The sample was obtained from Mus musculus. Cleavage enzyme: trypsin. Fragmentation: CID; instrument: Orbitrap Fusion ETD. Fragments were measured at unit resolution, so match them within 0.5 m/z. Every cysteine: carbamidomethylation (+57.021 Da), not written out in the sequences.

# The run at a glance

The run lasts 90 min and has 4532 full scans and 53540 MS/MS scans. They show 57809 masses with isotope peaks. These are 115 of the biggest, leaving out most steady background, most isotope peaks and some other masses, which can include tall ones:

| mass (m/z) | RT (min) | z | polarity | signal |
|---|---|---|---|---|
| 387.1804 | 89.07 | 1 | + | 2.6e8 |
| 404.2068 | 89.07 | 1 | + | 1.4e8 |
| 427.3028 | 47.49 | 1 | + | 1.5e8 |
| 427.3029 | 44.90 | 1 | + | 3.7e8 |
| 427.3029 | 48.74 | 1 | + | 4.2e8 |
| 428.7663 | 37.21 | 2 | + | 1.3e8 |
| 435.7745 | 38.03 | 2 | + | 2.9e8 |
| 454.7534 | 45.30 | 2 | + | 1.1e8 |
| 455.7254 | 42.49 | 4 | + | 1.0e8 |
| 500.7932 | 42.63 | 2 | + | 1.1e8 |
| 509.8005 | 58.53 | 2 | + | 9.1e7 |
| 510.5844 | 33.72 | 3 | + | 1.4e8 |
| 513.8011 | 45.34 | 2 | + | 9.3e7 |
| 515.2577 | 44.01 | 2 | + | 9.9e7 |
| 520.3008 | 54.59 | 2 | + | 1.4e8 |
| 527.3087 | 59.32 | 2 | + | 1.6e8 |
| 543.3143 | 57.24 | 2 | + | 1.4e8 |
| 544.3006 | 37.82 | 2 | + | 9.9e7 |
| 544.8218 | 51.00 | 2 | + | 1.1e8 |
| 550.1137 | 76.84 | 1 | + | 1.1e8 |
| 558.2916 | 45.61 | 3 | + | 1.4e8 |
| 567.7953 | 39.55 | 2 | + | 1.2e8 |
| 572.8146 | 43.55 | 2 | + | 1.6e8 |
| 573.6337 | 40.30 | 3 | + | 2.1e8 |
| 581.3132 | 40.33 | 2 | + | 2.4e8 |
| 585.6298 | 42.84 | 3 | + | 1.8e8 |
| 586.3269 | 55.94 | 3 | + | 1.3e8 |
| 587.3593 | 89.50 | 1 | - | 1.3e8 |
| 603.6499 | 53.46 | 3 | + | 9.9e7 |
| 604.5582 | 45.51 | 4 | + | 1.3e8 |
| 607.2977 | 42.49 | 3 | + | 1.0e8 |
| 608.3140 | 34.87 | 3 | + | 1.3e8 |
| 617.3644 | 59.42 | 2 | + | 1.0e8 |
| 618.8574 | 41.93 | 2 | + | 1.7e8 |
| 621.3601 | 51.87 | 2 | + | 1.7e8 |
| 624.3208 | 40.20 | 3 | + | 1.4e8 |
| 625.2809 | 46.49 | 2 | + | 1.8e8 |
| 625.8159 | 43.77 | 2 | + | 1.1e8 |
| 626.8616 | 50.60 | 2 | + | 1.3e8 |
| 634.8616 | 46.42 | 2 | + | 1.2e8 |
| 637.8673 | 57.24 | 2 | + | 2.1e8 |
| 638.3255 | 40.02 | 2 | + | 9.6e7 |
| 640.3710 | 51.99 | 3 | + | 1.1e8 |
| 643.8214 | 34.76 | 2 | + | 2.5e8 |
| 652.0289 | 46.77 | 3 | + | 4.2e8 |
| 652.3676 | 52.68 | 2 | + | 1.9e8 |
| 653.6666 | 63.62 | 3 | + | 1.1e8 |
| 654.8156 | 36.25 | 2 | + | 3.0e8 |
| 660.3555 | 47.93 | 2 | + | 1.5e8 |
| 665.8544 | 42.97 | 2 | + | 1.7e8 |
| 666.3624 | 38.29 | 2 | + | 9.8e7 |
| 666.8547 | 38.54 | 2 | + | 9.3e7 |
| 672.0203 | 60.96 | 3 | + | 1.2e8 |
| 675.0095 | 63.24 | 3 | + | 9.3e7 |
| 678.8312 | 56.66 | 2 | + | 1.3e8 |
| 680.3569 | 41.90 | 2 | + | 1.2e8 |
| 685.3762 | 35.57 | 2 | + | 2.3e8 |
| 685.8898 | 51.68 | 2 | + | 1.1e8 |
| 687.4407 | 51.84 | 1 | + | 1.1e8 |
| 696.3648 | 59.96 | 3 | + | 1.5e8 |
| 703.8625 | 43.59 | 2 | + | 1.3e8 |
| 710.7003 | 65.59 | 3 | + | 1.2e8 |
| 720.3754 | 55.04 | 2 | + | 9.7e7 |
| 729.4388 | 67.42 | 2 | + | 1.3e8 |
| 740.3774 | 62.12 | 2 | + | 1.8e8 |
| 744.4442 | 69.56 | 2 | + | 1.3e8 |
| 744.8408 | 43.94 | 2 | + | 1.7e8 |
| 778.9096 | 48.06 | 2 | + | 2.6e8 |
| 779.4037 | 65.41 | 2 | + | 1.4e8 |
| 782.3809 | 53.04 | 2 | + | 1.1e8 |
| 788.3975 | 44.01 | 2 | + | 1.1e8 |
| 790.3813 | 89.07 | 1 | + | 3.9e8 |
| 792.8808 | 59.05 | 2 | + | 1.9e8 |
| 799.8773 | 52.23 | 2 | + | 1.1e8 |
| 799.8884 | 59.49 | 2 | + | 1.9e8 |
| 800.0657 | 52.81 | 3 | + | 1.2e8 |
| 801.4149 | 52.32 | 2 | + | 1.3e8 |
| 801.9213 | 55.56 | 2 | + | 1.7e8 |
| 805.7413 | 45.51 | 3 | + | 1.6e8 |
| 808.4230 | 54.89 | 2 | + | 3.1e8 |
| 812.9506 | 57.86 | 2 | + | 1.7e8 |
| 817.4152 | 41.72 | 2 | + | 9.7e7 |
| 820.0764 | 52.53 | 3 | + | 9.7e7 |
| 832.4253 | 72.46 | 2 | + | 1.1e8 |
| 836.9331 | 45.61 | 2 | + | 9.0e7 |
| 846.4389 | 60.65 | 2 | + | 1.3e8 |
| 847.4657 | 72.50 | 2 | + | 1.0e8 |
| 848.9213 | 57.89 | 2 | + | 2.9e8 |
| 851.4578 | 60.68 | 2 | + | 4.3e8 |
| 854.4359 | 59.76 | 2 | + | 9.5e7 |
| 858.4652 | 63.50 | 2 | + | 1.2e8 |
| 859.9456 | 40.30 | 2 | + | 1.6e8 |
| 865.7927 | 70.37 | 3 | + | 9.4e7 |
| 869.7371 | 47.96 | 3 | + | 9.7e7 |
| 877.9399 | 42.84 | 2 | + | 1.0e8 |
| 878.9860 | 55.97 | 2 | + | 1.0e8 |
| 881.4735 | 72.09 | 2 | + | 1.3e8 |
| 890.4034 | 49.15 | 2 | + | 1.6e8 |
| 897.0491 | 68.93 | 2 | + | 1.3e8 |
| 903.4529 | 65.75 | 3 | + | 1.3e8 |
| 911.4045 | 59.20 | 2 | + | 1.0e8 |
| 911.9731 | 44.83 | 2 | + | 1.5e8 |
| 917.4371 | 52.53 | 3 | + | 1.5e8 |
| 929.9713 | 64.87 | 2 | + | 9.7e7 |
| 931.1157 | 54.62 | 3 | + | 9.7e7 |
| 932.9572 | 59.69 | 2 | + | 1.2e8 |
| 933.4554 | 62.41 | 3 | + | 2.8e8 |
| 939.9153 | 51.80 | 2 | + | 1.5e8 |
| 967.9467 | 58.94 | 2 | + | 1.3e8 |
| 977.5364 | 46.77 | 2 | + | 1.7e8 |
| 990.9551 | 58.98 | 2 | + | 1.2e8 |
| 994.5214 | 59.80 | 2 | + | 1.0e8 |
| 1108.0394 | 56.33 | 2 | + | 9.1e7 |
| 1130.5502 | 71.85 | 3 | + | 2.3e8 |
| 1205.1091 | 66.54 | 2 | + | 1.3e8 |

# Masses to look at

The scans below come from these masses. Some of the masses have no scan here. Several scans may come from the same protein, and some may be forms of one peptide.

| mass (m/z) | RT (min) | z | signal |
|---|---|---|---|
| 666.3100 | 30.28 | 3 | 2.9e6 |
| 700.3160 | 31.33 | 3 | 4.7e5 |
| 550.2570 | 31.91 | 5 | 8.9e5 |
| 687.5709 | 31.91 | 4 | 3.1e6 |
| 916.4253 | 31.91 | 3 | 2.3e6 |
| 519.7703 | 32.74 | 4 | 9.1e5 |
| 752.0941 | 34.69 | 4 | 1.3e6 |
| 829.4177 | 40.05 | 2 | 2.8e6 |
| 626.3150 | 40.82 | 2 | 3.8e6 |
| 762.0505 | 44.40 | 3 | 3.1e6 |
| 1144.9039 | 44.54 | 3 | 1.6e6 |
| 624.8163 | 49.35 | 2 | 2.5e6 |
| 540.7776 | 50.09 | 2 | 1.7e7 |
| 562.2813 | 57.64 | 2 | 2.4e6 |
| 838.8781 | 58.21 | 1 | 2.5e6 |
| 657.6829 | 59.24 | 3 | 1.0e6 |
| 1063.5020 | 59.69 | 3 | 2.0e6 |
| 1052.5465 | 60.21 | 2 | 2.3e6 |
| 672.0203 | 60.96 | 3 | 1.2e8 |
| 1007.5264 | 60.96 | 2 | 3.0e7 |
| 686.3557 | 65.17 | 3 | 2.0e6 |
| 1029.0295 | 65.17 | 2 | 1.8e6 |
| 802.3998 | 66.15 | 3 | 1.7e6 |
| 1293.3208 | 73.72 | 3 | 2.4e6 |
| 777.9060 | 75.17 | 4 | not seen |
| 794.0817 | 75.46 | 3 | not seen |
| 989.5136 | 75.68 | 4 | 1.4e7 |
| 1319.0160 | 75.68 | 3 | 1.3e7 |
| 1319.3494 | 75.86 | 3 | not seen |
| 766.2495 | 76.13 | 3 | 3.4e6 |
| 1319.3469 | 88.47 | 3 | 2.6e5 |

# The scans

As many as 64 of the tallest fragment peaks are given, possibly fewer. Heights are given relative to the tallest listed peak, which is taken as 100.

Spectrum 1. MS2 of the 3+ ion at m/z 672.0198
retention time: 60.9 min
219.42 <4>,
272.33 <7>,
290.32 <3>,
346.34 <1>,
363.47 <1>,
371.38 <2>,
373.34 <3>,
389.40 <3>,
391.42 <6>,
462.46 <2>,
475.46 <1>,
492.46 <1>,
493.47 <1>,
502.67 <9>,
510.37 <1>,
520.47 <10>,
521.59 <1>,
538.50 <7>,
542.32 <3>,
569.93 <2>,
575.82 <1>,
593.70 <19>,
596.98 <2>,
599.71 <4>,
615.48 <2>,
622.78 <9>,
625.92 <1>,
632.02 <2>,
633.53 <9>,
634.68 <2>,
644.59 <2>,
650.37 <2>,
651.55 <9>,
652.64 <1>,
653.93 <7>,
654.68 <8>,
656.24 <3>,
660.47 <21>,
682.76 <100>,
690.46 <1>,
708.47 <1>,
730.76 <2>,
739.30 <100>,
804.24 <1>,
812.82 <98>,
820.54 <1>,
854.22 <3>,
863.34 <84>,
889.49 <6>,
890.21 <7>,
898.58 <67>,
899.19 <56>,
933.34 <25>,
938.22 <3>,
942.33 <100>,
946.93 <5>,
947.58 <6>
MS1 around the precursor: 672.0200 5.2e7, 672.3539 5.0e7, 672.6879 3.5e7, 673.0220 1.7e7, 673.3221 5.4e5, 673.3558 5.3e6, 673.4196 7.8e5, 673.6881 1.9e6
Fragment annotation: 682.76 = y12++ | 739.30 = y13++ +I | 812.82 = y14++ +F | 542.32 = y14+++ | 863.34 = y15++ +T | 898.58 = y16++ +A | 599.71 = y16+++ | 942.33 = y17++ +S | 219.42 = b2 +MS | 290.32 = b3 +A | 391.42 = b4 +T | 538.50 = b5 +F | 651.55 = b6 +I | 854.22 = y15-H2O++ | 593.70 = y16-H2O+++ | 933.34 = y17-H2O++ | 622.78 = y17-H2O+++ | 272.33 = b3-H2O | 373.34 = b4-H2O | 520.47 = b5-H2O | 633.53 = b6-H2O | 521.59 = b5-H2O iso1 | 634.68 = b6-H2O iso1 | 652.64 = b6 iso1
Candidates, best first:
* MSATFIGNSTAIQELFKR, probable

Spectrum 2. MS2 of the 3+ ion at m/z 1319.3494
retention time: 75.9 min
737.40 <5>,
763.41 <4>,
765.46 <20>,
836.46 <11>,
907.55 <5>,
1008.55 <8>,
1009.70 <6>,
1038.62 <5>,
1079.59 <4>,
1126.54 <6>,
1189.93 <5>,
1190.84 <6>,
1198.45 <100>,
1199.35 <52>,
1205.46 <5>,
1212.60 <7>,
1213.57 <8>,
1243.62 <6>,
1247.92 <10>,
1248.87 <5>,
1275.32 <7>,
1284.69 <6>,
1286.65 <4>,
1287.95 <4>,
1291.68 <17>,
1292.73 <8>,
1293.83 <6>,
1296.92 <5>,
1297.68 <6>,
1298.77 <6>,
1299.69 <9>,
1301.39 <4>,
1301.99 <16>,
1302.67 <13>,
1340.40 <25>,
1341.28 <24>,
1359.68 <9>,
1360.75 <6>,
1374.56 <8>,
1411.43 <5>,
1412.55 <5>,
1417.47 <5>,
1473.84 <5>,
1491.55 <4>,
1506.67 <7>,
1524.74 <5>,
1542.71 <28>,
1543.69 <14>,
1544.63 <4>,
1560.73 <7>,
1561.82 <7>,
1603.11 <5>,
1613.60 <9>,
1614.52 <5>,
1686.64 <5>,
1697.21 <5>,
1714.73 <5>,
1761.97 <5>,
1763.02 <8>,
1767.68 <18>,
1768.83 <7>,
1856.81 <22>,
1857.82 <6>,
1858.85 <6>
Fragment annotation: 1212.60 = y10 | 1359.68 = y11 +F | 1198.45 = y21++ | 1247.92 = y22++ +V | 1291.68 = y23++ +S | 1491.55 = y27++ | 1761.97 = y32++ | 1374.56 = b13 | 1560.73 = b15 +SV | 1299.69 = b12-H2O | 1542.71 = b15-H2O | 1360.75 = y11 iso1 | 1543.69 = b15-H2O iso1 | 1561.82 = b15 iso1
Candidates, best first:
* FADVLGLEEETLGSVPSPACALLLLFPLTAQHENFR as its M+1 isotope, outside chance
* FADVLGLEEETLGSVPSPACALLLLFPLTAQHEN[Deamidated]FR, outside chance
* FADVLGLEEETLGSVPSPACALLLLFPLTAQ[Deamidated]HENFR, outside chance

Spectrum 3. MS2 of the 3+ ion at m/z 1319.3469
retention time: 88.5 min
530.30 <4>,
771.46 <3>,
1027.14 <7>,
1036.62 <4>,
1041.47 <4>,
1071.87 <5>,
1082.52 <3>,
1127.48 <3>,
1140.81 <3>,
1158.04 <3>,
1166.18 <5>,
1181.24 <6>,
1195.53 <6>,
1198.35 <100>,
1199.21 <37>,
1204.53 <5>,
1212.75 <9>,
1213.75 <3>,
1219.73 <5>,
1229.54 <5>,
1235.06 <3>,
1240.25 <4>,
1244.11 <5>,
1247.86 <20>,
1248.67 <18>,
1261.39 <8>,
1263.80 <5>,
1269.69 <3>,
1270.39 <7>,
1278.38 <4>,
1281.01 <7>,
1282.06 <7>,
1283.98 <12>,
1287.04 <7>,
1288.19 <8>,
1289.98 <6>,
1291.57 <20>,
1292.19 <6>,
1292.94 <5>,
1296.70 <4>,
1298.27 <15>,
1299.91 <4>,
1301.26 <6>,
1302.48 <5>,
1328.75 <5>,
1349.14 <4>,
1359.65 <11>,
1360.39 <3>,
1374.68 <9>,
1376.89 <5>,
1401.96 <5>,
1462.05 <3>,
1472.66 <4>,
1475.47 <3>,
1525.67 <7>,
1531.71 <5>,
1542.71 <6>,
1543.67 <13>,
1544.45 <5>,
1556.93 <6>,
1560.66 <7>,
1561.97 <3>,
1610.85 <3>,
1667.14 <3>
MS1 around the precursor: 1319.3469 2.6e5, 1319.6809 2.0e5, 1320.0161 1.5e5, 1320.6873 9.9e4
Fragment annotation: 1212.75 = y10 | 1359.65 = y11 +F | 1472.66 = y12 +L | 1198.35 = y21++ | 1247.86 = y22++ +V | 1291.57 = y23++ +S | 1204.53 = b11 | 1374.68 = b13 +LG | 1560.66 = b15 +SV | 1195.53 = y10-NH3 | 1542.71 = b15-H2O | 1543.67 = b15-NH3 | 1213.75 = y10 iso1
Candidates, best first:
* FADVLGLEEETLGSVPSPACALLLLFPLTAQHENFR as its M+1 isotope, uncertain

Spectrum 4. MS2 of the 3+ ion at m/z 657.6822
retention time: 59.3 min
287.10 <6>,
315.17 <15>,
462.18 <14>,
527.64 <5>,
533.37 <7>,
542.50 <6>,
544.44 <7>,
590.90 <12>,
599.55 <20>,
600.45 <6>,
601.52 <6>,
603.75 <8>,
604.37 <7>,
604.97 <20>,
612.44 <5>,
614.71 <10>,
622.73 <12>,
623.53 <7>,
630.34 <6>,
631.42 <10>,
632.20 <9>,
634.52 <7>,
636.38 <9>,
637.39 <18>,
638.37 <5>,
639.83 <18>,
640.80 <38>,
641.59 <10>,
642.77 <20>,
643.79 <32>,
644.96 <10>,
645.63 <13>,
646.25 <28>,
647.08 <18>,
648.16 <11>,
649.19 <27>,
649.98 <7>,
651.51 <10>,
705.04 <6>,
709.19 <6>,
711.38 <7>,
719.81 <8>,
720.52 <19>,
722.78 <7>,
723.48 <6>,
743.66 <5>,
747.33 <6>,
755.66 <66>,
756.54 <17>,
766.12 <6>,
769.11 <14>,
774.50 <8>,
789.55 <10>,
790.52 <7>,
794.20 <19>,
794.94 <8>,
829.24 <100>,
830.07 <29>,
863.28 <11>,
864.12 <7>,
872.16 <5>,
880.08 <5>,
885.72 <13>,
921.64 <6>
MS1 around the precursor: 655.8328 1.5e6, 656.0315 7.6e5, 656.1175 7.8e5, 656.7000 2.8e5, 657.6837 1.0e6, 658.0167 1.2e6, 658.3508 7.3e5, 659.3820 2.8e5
Fragment annotation: 542.50 = y10++ | 599.55 = y11++ +N | 719.81 = y13++ +QI | 755.66 = y14++ +A | 829.24 = y15++ +F | 885.72 = y16++ +L | 315.17 = b3 +[Carbamyl]-SAL | 462.18 = b4 +F | 774.50 = b7 +AQI | 645.63 = b12++ | 636.38 = b12-H2O++ | 287.10 = a3
Candidates, best first:
* [Carbamyl]-SALFAQINQGESITHALK, uncertain

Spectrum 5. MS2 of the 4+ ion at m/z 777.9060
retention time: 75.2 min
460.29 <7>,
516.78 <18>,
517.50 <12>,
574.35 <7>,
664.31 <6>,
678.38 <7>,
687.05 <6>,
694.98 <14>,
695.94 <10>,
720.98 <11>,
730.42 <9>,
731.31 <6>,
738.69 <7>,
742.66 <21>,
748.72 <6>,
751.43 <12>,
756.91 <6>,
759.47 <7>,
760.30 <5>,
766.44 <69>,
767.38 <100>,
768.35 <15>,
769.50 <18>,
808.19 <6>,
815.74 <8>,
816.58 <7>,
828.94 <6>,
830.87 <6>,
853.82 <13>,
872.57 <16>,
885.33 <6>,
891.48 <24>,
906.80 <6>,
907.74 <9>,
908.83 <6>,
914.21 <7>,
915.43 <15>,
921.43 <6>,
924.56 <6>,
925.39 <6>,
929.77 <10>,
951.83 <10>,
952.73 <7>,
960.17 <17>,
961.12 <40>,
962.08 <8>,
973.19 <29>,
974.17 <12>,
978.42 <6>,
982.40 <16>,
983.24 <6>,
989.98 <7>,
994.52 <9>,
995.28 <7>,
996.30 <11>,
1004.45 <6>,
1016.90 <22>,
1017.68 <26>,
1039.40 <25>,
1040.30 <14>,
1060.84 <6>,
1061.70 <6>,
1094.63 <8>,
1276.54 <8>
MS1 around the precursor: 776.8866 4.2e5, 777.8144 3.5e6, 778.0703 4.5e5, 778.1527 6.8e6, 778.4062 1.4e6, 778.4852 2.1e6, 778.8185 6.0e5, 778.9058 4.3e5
Fragment annotation: 516.78 = y9++ | 694.98 = y12++ +KLD | 924.56 = y16++ | 960.17 = y17++ +A | 1016.90 = y18++ +I | 853.82 = y24+++ | 891.48 = y25+++ +L | 751.43 = b7 | 921.43 = b9 +GL | 978.42 = b10 +G | 1039.40 = b20++
Candidates, best first:
* [Carbamyl]-VSHALAEGLGVIACIGEKLDEREAGITEK, uncertain

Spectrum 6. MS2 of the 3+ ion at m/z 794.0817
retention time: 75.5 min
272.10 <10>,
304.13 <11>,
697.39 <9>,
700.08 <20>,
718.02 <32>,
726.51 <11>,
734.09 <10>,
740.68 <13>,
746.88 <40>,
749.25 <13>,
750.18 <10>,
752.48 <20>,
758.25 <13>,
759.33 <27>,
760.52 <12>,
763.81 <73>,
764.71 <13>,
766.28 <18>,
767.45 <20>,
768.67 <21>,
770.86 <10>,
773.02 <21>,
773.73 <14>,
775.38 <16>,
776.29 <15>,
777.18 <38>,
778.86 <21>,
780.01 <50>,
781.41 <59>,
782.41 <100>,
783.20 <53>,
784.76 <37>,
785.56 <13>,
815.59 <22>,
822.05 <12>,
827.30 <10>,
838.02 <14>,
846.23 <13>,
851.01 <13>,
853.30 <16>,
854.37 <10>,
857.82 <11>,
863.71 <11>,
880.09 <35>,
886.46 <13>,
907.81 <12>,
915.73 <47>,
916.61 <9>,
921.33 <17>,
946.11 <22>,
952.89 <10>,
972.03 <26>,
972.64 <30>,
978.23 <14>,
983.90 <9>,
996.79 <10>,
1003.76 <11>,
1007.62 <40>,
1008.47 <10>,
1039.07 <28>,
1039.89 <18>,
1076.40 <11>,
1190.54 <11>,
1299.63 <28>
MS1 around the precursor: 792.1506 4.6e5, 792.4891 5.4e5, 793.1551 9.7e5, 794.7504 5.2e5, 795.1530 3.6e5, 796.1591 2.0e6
Fragment annotation: 304.13 = y2 +ER | 846.23 = y7 | 1190.54 = y10 +ACI | 815.59 = y15++ | 880.09 = y16++ +E | 915.73 = y17++ +A | 972.03 = y18++ +L | 1007.62 = y19++ +A | 1076.40 = y20++ +H | 718.02 = y20+++ | 746.88 = y21+++ +S | 921.33 = b9 | 1039.07 = b20++
Candidates, best first:
* [Carbamyl]-VSHALAEGLGVIACIGEKLDER, uncertain

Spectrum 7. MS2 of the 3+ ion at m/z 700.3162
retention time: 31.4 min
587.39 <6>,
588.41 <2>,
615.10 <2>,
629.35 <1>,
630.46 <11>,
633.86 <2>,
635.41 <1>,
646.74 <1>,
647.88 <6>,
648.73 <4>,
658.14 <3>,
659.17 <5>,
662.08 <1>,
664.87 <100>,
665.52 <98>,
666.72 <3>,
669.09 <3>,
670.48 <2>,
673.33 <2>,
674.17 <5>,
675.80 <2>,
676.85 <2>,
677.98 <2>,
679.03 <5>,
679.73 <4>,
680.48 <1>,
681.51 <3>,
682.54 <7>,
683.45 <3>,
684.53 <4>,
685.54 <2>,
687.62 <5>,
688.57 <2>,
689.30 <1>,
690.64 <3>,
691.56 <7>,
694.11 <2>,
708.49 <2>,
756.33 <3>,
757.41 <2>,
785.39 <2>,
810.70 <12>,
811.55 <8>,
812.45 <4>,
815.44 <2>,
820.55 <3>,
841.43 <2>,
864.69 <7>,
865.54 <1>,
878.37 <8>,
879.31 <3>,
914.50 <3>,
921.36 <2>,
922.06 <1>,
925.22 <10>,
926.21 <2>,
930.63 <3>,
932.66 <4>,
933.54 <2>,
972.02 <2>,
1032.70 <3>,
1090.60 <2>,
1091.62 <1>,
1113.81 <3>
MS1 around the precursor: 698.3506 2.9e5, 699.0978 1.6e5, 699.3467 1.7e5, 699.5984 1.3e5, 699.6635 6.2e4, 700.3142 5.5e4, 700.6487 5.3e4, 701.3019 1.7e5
Fragment annotation: 914.50 = y7 | 708.49 = y11++ | 841.43 = y13++ +HE
Candidates, best first:
* GVTCHEPLYKESCEAYR, probable

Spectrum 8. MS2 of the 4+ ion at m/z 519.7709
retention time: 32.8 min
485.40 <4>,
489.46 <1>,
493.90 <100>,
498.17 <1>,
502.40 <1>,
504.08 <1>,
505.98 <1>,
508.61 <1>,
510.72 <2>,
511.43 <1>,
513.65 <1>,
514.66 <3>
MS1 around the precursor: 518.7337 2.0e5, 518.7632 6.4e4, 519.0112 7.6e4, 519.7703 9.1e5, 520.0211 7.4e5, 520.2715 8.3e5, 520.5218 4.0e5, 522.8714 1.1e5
Fragment annotation: 485.40 = y8++ | 493.90 = b4 or y4
Candidates, best first:
* EHLNYWYTLKAYYLAK, uncertain

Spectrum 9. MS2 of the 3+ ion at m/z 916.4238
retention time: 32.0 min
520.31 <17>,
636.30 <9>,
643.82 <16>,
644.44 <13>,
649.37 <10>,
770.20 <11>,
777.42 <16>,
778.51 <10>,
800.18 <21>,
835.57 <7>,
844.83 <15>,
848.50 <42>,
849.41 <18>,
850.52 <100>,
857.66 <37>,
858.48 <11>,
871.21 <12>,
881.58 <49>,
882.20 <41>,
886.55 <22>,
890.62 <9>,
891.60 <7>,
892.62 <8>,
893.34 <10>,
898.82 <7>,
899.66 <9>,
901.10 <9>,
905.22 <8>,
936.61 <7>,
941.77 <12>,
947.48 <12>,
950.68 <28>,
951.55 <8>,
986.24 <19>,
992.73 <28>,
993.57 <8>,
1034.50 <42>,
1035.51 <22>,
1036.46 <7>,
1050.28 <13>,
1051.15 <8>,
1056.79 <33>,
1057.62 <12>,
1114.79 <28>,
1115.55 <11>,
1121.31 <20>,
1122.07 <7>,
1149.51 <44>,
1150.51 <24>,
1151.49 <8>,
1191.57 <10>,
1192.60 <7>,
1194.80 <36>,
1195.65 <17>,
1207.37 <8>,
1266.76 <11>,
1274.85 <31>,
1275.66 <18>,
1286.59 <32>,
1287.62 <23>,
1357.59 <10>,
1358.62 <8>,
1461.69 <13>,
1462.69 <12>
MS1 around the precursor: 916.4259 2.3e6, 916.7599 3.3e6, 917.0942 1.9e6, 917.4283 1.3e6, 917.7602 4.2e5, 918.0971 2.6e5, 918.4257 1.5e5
Fragment annotation: 520.31 = y4 | 649.37 = y5 +E | 777.42 = y6 +Q | 848.50 = y7 +A | 947.48 = y8 +V | 1034.50 = y9 +S | 1149.51 = y10 +D | 1286.59 = y11 +H | 643.82 = y11++ | 1357.59 = y12 +A | 835.57 = y15++ +IQA | 871.21 = y16++ +A | 992.73 = y18++ +NE | 1056.79 = y19++ +K | 1121.31 = y20++ +E | 1194.80 = y21++ +F | 1274.85 = y22++ +C | 636.30 = b5 | 1191.57 = b10 | 1461.69 = b13 +QAA | 800.18 = b14++ +H | 857.66 = b15++ +D | 901.10 = b16++ +S | 950.68 = b17++ +V | 986.24 = b18++ +A | 1050.28 = b19++ +Q | 1114.79 = b20++ +E | 1207.37 = b22++ +GQ | 850.52 = y22+++ or a7 | 778.51 = y6 iso1 | 849.41 = y7 iso1 | 1035.51 = y9 iso1 | 1150.51 = y10 iso1 | 1192.60 = b10 iso1 | 1287.62 = y11 iso1 | 1358.62 = y12 iso1 | 1462.69 = b13 iso1
Candidates, best first:
* AKCFEKNEAIQAAHDSVAQEGQCR, secure

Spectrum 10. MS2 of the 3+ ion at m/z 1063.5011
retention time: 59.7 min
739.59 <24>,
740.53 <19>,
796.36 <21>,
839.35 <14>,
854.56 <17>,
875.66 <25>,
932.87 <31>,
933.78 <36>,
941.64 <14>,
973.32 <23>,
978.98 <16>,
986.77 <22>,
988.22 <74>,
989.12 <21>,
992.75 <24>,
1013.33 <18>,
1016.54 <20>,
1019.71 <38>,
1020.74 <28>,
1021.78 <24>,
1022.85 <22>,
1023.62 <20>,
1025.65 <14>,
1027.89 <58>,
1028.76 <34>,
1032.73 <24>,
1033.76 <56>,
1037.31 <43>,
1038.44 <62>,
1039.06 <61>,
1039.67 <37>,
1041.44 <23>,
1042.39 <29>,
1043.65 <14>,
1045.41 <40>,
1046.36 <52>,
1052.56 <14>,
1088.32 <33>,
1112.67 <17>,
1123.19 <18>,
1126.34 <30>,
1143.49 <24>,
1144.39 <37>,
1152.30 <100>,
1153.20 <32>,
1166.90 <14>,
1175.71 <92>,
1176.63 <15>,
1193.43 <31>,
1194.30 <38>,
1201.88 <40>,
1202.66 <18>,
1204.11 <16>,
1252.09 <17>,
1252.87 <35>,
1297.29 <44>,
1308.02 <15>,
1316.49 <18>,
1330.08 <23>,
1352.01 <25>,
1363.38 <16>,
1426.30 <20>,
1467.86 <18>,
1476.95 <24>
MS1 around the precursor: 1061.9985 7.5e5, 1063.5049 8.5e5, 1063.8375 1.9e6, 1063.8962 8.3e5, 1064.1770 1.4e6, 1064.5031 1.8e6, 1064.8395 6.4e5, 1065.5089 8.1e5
Fragment annotation: 839.35 = y8 | 1052.56 = y10 +NV | 875.66 = b14++ | 1033.76 = b17++ +MNA | 1126.34 = b19++ +AN | 1175.71 = b20++ +V | 1204.11 = b21++ +G | 1297.29 = b22++ +W | 1426.30 = b25++ +NGS | 1476.95 = b26++ +T | 1467.86 = b26-H2O++
Candidates, best first:
* LHISPDRVYINYYDMNAANVGWNGSTFA, probable

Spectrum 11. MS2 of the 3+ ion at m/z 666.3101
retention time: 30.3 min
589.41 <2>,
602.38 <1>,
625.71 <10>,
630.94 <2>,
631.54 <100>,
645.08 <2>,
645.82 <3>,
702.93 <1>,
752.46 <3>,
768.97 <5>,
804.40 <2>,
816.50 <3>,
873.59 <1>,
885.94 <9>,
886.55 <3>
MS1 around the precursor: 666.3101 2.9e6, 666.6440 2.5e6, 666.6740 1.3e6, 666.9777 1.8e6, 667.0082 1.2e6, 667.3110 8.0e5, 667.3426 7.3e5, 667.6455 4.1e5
Fragment annotation: -
Candidates, best first: unidentified

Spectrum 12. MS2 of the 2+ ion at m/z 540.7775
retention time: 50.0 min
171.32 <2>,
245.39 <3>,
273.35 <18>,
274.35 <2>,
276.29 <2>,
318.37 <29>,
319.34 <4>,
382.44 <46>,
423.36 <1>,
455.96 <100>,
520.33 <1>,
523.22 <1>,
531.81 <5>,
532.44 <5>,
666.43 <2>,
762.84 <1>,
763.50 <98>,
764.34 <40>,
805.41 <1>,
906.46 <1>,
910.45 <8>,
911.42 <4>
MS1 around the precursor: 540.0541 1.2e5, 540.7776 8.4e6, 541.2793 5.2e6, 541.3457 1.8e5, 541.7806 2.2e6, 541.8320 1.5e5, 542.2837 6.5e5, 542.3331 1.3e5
Fragment annotation: 276.29 = y2 +TR | 423.36 = y3 +F | 763.50 = y6 +PEN | 382.44 = y6++ | 910.45 = y7 +F | 455.96 = y7++ | 318.37 = b3 +GLF | 805.41 = b7 | 906.46 = b8 +T | 531.81 = prec-H2O++ | 764.34 = y6 iso1 | 911.42 = y7 iso1
Candidates, best first:
* GLFPENFTR, secure

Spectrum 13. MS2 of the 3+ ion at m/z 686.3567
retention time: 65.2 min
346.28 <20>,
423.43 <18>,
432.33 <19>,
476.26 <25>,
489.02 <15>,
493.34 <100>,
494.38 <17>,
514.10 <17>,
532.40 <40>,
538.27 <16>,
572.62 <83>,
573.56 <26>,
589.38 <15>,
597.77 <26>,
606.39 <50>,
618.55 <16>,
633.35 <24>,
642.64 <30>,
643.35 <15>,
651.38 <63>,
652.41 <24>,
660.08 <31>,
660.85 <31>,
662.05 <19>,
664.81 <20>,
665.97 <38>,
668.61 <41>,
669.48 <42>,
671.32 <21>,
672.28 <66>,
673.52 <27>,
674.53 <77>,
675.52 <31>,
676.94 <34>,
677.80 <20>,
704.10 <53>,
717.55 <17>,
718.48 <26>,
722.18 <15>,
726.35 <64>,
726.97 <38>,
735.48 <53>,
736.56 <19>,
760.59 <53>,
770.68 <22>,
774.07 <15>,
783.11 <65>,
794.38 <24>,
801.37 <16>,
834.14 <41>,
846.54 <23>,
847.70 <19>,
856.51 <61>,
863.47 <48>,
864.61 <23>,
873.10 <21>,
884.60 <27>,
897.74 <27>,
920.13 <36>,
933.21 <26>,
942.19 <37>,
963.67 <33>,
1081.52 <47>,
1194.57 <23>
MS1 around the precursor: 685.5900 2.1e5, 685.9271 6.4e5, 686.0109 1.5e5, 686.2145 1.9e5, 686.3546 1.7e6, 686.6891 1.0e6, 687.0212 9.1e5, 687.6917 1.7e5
Against scan 1, the neutral mass is about 43.01 Da heavier. The peaks in common include that scan's b5 and b6. Moved by the same mass, divided by the ion's charge: scan 1's y12++ to 704.10, y13++ to 760.59, y14++ to 834.14, y15++ to 884.60, y16++ to 920.13.
Fragment annotation: 346.28 = y2 +K[Carbamyl]R | 493.34 = y3 +F | 606.39 = y4 +L | 735.48 = y5 +E | 863.47 = y6 +Q | 432.33 = y6++ | 489.02 = y7++ +I | 618.55 = y10++ +STA | 704.10 = y12++ +GN | 760.59 = y13++ +I | 834.14 = y14++ +F | 884.60 = y15++ +T | 920.13 = y16++ +A | 963.67 = y17++ +S | 538.27 = b5 | 651.38 = b6 +I | 1081.52 = b11 | 1194.57 = b12 +I | 597.77 = b12++ | 726.35 = b14++ +QE | 783.11 = b15++ +L | 856.51 = b16++ +F | 942.19 = b17++ +K[Carbamyl] | 476.26 = y3-NH3 | 633.35 = b6-H2O | 532.40 = b11-H2O++ | 774.07 = b15-H2O++ | 933.21 = b17-H2O++ | 794.38 = a8 | 494.38 = y3 iso1 | 652.41 = b6 iso1 | 736.56 = y5 iso1 | 864.61 = y6 iso1
Candidates, best first:
* MSATFIGNSTAIQELFK[Carbamyl]R, probable

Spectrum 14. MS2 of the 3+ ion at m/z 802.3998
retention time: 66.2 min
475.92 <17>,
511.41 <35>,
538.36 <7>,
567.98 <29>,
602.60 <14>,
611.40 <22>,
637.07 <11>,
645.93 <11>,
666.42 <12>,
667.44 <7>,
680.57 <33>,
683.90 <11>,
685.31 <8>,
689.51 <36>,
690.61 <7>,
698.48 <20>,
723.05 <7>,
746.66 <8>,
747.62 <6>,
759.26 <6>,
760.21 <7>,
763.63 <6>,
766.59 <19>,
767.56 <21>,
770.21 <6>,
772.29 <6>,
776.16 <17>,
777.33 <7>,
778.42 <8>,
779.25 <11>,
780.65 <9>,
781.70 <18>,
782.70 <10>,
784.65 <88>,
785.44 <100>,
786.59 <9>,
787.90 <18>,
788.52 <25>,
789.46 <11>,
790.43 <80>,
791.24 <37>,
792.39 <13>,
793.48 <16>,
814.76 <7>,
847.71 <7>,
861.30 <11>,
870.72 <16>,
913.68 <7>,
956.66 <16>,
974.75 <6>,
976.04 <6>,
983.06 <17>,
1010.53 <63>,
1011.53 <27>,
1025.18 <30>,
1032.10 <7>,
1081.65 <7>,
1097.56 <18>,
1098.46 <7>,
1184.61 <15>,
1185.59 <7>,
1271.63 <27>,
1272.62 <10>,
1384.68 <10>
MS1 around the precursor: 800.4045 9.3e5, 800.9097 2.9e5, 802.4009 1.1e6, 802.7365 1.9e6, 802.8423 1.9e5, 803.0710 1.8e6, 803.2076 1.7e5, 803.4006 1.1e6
Fragment annotation: 538.36 = y4 | 685.31 = y5 +F | 913.68 = y7 +DL | 1010.53 = y8 +P | 1097.56 = y9 +S | 1184.61 = y10 +S | 1271.63 = y11 +S | 1384.68 = y12 +L | 870.72 = y15++ +FHA | 956.66 = y17++ +GD | 1025.18 = y18++ +H | 1081.65 = y19++ +L | 759.26 = y20+++ +L | 666.42 = b6 | 475.92 = b8++ +FH | 511.41 = b9++ +A | 567.98 = b10++ +L | 611.40 = b11++ +S | 698.48 = b13++ +SS | 645.93 = b12-H2O++ | 689.51 = b13-H2O++ | 785.44 = a7 | 683.90 = y18+++ or y12-H2O++ | 861.30 = b16++ or y15-H2O++ | 1011.53 = y8 iso1 | 1098.46 = y9 iso1 | 1185.59 = y10 iso1 | 1272.62 = y11 iso1
Candidates, best first:
* [Carbamyl]-SLLHGDFHALSSSPDLFSYIR, favoured

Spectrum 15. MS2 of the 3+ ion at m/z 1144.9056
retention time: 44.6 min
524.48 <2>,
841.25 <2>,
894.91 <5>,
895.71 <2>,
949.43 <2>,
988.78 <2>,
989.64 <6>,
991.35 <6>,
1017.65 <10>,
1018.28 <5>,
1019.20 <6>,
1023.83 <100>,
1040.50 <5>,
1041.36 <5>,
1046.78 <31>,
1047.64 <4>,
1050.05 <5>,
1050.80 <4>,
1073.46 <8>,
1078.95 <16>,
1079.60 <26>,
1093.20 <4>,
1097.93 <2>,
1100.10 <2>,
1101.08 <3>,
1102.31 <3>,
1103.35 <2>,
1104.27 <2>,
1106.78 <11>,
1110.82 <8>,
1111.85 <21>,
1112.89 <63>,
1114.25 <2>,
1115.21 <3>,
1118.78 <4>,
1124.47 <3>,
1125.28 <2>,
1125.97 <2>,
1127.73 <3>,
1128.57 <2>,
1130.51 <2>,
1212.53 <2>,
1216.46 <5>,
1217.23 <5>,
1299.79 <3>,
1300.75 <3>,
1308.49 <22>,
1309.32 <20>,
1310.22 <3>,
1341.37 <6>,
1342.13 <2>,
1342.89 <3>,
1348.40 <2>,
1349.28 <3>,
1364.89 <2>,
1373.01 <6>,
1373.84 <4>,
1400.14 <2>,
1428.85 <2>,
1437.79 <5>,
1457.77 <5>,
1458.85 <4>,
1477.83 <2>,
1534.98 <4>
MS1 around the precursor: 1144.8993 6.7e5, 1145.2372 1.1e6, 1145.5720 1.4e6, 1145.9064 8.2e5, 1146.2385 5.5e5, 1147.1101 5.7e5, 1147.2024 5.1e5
Fragment annotation: 1118.78 = y11 | 841.25 = y16++ | 1019.20 = y20++ | 1110.82 = y22++ +PS | 1308.49 = y26++ | 1373.01 = y27++ +E | 1212.53 = b11 | 1017.65 = y30-H2O+++ or y30-NH3+++ | 1078.95 = y31+++ or y32-H3PO4+++
Candidates, best first:
* TPS[Phospho]PPEEPSPLPSPTASPNHTLAPASPAPVRPR, uncertain
* T[Phospho]PSPPEEPSPLPSPTASPNHTLAPASPAPVRPR, outside chance
* TPSPPEEPS[Phospho]PLPSPTASPNHTLAPASPAPVRPR, outside chance
Same sequence; the site is what is uncertain.

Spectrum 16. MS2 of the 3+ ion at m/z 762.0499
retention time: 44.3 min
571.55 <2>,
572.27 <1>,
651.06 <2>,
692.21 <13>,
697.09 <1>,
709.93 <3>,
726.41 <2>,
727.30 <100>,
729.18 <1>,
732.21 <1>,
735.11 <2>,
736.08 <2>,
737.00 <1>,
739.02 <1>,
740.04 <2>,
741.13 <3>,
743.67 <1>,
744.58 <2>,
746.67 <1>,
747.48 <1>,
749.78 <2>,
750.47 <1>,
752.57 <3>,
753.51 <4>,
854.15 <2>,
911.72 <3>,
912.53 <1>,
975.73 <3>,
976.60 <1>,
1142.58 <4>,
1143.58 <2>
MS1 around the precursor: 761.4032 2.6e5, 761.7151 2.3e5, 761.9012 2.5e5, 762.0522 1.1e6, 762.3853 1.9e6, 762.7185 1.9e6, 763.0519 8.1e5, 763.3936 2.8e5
Fragment annotation: 1142.58 = y11 | 911.72 = y17++ | 975.73 = y18++ +K | 741.13 = b12++ | 752.57 = y14-H2O++ | 1143.58 = y11 iso1
Candidates, best first:
* WFKDGQELHPLETTVNPSGK as its M+1 isotope, outside chance
* WFKDGQELHPLETTVN[Deamidated]PSGK, outside chance
* WFKDGQ[Deamidated]ELHPLETTVNPSGK, outside chance

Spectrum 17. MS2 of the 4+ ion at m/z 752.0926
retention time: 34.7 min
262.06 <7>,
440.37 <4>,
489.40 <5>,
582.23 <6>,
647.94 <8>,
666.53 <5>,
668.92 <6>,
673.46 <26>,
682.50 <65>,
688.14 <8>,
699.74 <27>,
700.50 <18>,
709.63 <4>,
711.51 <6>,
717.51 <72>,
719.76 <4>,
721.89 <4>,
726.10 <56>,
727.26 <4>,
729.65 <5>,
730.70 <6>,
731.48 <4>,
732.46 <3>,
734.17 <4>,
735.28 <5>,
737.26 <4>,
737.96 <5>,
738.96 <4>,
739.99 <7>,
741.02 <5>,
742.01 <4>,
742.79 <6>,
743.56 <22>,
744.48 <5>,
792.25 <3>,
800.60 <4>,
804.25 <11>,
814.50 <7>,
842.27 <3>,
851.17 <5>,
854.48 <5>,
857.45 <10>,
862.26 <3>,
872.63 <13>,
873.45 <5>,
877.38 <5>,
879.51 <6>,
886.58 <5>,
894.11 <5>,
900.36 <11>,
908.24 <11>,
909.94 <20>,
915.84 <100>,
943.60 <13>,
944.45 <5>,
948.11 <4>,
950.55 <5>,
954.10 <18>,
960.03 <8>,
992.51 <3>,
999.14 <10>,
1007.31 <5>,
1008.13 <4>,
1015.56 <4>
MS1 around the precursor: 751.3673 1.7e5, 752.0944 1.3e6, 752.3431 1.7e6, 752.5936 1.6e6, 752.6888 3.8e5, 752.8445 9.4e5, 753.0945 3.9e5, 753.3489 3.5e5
Fragment annotation: 262.06 = y2 +DK | 804.25 = y14++ | 872.63 = y15++ +H | 908.24 = y16++ +A | 943.60 = y17++ +A | 857.45 = y23+++ | 900.36 = y24+++ +E | 879.51 = b7 | 992.51 = b8 +I | 886.58 = b16++ | 950.55 = b17++ +Q | 915.84 = b24+++ | 954.10 = b25+++ +D
Candidates, best first:
* CFEKNEAIQAAHDSVAQEGQCRVDDK, secure

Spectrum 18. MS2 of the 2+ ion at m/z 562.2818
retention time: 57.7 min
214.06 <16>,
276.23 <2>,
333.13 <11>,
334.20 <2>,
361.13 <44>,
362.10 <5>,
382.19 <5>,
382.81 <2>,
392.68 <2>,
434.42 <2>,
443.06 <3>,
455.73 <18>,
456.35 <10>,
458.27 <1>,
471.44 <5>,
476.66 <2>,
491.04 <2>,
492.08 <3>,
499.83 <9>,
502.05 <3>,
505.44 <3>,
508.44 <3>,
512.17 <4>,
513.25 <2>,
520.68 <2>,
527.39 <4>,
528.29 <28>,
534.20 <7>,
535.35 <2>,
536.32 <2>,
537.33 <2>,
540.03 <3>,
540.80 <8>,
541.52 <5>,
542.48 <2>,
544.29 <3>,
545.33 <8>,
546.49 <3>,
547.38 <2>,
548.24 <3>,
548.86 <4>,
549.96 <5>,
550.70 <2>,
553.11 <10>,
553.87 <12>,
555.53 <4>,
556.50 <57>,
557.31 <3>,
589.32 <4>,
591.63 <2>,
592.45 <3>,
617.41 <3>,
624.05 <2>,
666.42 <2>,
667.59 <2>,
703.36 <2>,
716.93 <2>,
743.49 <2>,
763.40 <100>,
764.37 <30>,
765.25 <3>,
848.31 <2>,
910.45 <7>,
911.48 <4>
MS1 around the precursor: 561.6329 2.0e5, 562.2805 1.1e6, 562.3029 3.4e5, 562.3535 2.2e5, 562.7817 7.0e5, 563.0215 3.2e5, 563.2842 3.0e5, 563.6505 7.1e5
Compared with scan 12, this peptide measures about 43.01 Da heavier. Shared peaks include that scan's y2, y6, y7 and y7++. Shifted by that mass: that scan's b3 to 361.13.
Fragment annotation: 276.23 = y2 +TR | 666.42 = y5 +ENF | 763.40 = y6 +P | 910.45 = y7 +F | 455.73 = y7++ | 214.06 = b2 +[Carbamyl]-GL | 361.13 = b3 +F | 333.13 = a3 | 553.11 = prec-H2O++ | 362.10 = b3 iso1 | 764.37 = y6 iso1 | 911.48 = y7 iso1
Candidates, best first:
* [Carbamyl]-GLFPENFTR, probable

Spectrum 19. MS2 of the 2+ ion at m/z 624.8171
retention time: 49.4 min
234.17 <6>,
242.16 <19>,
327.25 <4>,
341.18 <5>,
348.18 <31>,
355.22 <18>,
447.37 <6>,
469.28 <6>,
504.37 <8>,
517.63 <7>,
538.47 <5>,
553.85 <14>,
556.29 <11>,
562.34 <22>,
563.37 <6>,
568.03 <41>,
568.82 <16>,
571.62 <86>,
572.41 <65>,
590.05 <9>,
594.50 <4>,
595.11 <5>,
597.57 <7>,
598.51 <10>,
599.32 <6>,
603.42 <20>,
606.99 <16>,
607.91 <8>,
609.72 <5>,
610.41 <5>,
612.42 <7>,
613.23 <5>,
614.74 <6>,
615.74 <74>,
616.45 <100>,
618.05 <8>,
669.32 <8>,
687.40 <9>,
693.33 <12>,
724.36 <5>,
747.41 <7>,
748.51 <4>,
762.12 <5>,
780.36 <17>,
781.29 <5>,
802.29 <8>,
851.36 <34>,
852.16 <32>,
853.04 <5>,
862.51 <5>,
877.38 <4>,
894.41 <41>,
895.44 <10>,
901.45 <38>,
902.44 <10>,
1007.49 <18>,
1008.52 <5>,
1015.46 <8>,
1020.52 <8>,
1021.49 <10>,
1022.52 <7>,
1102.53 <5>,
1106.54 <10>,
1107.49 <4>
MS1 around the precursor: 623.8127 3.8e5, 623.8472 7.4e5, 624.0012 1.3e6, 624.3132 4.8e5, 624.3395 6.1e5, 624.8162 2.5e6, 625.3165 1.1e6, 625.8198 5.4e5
Fragment annotation: 234.17 = y2 +SK | 348.18 = y3 +N | 447.37 = y4 +V | 562.34 = y5 +D | 693.33 = y6 +M | 780.36 = y7 +S | 894.41 = y8 +N | 1007.49 = y9 +L | 504.37 = y9++ | 1106.54 = y10 +V | 553.85 = y10++ | 242.16 = b2 +[Carbamyl]-VV | 355.22 = b3 +L | 469.28 = b4 +N | 556.29 = b5 +S | 687.40 = b6 +M | 802.29 = b7 +D | 901.45 = b8 +V | 1015.46 = b9 +N | 1102.53 = b10 +S | 877.38 = y8-NH3 | 669.32 = b6-H2O | 327.25 = a3 | 615.74 = prec-H2O++ | 563.37 = y5 iso1 | 781.29 = y7 iso1 | 895.44 = y8 iso1 | 902.44 = b8 iso1 | 1008.52 = y9 iso1 | 1107.49 = y10 iso1
Candidates, best first:
* [Carbamyl]-VVLNSMDVNSK, probable

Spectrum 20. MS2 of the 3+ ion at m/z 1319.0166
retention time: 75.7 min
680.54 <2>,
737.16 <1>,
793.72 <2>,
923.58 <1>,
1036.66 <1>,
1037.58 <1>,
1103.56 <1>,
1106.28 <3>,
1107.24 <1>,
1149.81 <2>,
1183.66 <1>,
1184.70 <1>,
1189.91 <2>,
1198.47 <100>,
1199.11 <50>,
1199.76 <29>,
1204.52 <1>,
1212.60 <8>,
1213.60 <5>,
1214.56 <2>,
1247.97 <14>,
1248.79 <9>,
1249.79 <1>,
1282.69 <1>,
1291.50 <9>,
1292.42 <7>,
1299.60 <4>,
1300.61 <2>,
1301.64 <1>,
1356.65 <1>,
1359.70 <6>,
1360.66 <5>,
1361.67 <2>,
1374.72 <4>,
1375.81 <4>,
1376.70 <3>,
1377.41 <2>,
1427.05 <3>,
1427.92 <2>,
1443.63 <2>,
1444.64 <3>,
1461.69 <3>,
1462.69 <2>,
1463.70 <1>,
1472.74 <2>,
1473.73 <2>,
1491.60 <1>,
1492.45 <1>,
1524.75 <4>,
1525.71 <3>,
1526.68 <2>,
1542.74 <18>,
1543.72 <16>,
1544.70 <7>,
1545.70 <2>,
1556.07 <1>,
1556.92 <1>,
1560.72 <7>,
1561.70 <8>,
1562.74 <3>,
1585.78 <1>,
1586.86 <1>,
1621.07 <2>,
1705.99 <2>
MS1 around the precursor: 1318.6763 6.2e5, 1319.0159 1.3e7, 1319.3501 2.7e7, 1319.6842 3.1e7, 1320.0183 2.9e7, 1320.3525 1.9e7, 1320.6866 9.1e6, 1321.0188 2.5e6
Fragment annotation: 1212.60 = y10 | 1359.70 = y11 +F | 1106.28 = y19++ | 1198.47 = y21++ +PS | 1247.97 = y22++ +V | 1291.50 = y23++ +S | 1427.05 = y26++ +TLG | 1374.72 = b13 | 1461.69 = b14 +S | 1560.72 = b15 +V | 1299.60 = b12-H2O | 1542.74 = b15-H2O | 1213.60 = y10 iso1 | 1300.61 = b12-H2O iso1 | 1360.66 = y11 iso1 | 1375.81 = b13 iso1 | 1462.69 = b14 iso1 | 1543.72 = b15-H2O iso1 | 1561.70 = b15 iso1
Candidates, best first:
* FADVLGLEEETLGSVPSPACALLLLFPLTAQHENFR, probable

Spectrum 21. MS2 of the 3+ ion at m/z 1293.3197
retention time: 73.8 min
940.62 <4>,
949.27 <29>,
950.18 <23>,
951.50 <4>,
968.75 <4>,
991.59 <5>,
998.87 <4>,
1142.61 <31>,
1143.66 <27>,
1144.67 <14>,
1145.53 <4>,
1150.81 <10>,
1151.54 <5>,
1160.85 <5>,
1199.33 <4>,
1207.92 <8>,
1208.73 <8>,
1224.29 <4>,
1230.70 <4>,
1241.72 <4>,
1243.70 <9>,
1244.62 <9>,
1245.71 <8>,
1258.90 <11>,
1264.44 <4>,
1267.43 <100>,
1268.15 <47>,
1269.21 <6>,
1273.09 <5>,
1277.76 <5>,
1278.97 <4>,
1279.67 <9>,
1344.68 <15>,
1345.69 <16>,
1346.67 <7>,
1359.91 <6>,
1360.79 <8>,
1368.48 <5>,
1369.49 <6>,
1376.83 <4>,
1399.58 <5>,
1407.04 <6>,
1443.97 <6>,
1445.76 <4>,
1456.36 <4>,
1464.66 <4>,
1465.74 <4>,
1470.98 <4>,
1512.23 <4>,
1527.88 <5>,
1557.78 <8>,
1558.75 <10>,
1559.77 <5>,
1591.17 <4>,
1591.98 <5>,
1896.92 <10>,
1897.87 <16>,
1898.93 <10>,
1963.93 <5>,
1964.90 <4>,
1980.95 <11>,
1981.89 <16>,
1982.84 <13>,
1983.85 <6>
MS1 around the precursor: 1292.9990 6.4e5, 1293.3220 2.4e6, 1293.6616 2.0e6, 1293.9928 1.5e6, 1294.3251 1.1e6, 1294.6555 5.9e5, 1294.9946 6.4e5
Fragment annotation: 1142.61 = y10 | 1243.70 = y11 +T | 1344.68 = y12 +T | 1557.78 = y14 +NV | 1896.92 = y17 +PEI | 949.27 = y17++ | 1512.23 = y26++ | 1230.70 = b10 | 1981.89 = b16 | 991.59 = b16++ | 1267.43 = b21++ | 951.50 = b8-NH3 | 1963.93 = b16-H2O | 1258.90 = b21-H2O++ or b21-NH3++ | 1143.66 = y10 iso1 | 1345.69 = y12 iso1 | 1558.75 = y14 iso1 | 1982.84 = b16 iso1
Candidates, best first:
* ELKQENIIN[Deamidated]FFEDNFVPEINVTTPSQNEVLEVK, outside chance
* ELKQENIINFFEDN[Deamidated]FVPEINVTTPSQNEVLEVK, outside chance
* ELKQEN[Deamidated]IINFFEDNFVPEINVTTPSQNEVLEVK, outside chance
* ELKQ[Deamidated]ENIINFFEDNFVPEINVTTPSQNEVLEVK, outside chance
Same sequence; the site is what is uncertain.

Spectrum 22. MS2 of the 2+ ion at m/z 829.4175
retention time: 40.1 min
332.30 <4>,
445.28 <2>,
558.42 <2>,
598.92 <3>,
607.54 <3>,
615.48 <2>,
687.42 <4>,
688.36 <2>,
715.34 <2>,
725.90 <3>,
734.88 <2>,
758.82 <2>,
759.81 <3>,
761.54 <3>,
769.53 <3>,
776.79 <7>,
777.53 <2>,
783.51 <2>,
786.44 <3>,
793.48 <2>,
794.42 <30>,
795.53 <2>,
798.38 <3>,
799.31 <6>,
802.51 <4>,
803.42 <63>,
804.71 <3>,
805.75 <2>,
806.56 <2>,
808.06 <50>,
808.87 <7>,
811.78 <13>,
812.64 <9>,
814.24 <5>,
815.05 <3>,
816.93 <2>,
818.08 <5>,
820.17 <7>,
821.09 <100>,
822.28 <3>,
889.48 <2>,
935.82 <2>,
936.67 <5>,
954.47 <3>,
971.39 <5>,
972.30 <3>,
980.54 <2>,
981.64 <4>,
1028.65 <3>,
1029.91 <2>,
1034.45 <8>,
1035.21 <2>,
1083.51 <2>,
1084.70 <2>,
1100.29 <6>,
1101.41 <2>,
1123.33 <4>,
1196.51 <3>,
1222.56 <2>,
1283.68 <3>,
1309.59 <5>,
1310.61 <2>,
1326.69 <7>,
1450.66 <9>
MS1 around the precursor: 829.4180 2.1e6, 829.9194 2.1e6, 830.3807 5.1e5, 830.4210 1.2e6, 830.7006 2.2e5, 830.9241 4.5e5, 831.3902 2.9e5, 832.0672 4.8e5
Fragment annotation: 332.30 = y3 +GQK | 445.28 = y4 +I | 558.42 = y5 +L | 687.42 = y6 +E | 802.51 = y7 +D | 889.48 = y8 +S | 1222.56 = y11 +FGE | 769.53 = b6 | 971.39 = b8 +SD | 1326.69 = b11 +ELI | 954.47 = b8-NH3 | 1083.51 = b9-NH3 | 1196.51 = b10-NH3 | 1309.59 = b11-NH3 | 688.36 = y6 iso1 | 972.30 = b8 iso1 | 1310.61 = b11-NH3 iso1
Candidates, best first:
* [Carbamyl]-RHVFGESDELIGQK, favoured

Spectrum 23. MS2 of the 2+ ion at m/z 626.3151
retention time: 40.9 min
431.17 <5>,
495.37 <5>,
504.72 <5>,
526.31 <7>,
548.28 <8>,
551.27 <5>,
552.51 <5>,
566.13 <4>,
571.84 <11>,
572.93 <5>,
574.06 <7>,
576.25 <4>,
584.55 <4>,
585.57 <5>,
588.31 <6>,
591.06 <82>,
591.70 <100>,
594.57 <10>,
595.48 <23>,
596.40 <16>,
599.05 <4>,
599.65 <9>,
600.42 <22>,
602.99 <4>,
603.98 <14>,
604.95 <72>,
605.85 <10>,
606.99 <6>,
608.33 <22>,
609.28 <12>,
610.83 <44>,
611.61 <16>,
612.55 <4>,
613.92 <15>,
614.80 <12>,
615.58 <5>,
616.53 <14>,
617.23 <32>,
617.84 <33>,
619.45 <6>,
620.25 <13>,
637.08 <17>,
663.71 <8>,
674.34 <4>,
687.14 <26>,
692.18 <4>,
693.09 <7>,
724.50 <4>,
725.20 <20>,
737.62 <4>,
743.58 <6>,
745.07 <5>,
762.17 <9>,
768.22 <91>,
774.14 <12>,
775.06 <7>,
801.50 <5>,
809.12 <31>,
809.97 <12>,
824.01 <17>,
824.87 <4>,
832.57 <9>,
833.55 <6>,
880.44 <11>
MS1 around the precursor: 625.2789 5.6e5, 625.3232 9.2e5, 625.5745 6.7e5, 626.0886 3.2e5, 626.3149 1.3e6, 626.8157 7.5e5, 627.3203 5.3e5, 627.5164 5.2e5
Fragment annotation: 551.27 = y4 | 809.12 = y6 +EE | 880.44 = y7 +A | 548.28 = y9++ +SK | 617.23 = prec-H2O++ | 809.97 = y6 iso1
Candidates, best first:
* [Carbamyl]-ISKAEEEFQK, outside chance

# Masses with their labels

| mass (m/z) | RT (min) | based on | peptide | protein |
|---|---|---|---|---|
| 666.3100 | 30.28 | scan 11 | unknown | - |
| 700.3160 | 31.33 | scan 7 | GVTCHEPLYKESCEAYR | Cntnap1 |
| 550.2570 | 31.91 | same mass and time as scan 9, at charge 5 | AKCFEKNEAIQAAHDSVAQEGQCR | Uchl1 |
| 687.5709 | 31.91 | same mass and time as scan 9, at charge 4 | AKCFEKNEAIQAAHDSVAQEGQCR | Uchl1 |
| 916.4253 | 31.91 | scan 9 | AKCFEKNEAIQAAHDSVAQEGQCR | Uchl1 |
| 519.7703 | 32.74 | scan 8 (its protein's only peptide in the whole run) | EHLNYWYTLKAYYLAK (uncertain) | Abcg4, if the peptide is right (rests on one peptide) |
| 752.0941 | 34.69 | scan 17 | CFEKNEAIQAAHDSVAQEGQCRVDDK | Uchl1 |
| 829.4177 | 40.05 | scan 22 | [Carbamyl]-RHVFGESDELIGQK (uncertain) | Tpi1, if the peptide is right |
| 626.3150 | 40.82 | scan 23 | [Carbamyl]-ISKAEEEFQK (only a guess) | Amph, if the peptide is right |
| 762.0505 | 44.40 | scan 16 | WFKDGQELHPLETTVNPSGK as its M+1 isotope (only a guess) | Sirpa, if the peptide is right |
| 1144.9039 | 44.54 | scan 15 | TPS[Phospho]PPEEPSPLPSPTASPNHTLAPASPAPVRPR (site uncertain) | Amph |
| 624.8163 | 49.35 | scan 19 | [Carbamyl]-VVLNSMDVNSK | Sirpa |
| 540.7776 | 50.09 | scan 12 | GLFPENFTR | Amph |
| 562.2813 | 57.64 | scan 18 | [Carbamyl]-GLFPENFTR | Amph |
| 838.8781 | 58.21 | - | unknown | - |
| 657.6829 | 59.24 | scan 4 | [Carbamyl]-SALFAQINQGESITHALK (only a guess) | Cap1, if the peptide is right |
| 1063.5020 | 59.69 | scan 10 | LHISPDRVYINYYDMNAANVGWNGSTFA | Mif |
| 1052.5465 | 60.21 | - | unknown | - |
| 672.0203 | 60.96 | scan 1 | MSATFIGNSTAIQELFKR | Tubb4b (or a close relative) |
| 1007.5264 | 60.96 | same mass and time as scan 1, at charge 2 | MSATFIGNSTAIQELFKR | Tubb4b (or a close relative) |
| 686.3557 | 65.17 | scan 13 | MSATFIGNSTAIQELFK[Carbamyl]R | Tubb4b (or a close relative) |
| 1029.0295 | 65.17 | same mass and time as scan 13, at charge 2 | MSATFIGNSTAIQELFK[Carbamyl]R | Tubb4b (or a close relative) |
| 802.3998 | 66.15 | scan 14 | [Carbamyl]-SLLHGDFHALSSSPDLFSYIR (uncertain) | Slc3a2, if the peptide is right |
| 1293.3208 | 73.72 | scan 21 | ELKQENIIN[Deamidated]FFEDNFVPEINVTTPSQNEVLEVK (only a guess) | Amph, if the peptide is right |
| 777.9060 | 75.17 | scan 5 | [Carbamyl]-VSHALAEGLGVIACIGEKLDEREAGITEK (uncertain) | Tpi1, if the peptide is right |
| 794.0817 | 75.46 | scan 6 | [Carbamyl]-VSHALAEGLGVIACIGEKLDER (only a guess) | Tpi1, if the peptide is right |
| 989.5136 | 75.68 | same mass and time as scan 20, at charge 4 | FADVLGLEEETLGSVPSPACALLLLFPLTAQHENFR | Uchl1 |
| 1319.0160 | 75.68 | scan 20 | FADVLGLEEETLGSVPSPACALLLLFPLTAQHENFR | Uchl1 |
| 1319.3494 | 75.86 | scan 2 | FADVLGLEEETLGSVPSPACALLLLFPLTAQHENFR as its M+1 isotope (only a guess) | Uchl1, if the peptide is right |
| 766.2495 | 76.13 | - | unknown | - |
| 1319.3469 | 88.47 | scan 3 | FADVLGLEEETLGSVPSPACALLLLFPLTAQHENFR as its M+1 isotope (only a guess) | Uchl1, if the peptide is right |

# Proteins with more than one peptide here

- Scans 9, 17 and 20: 3 peptides of Ubiquitin carboxyl-terminal hydrolase isozyme L1 (Uchl1, Q9R0P9). These scans cover residues 28-63 and 130-157 of its 223 residues. Scans 2 and 3 may belong here too.
- Scans 12, 15 and 18: 2 peptides of Amphiphysin (Amph, Q7TQF7). These scans cover residues 260-292 and 675-683 of its 686 residues. Scans 21 and 23 may belong here too.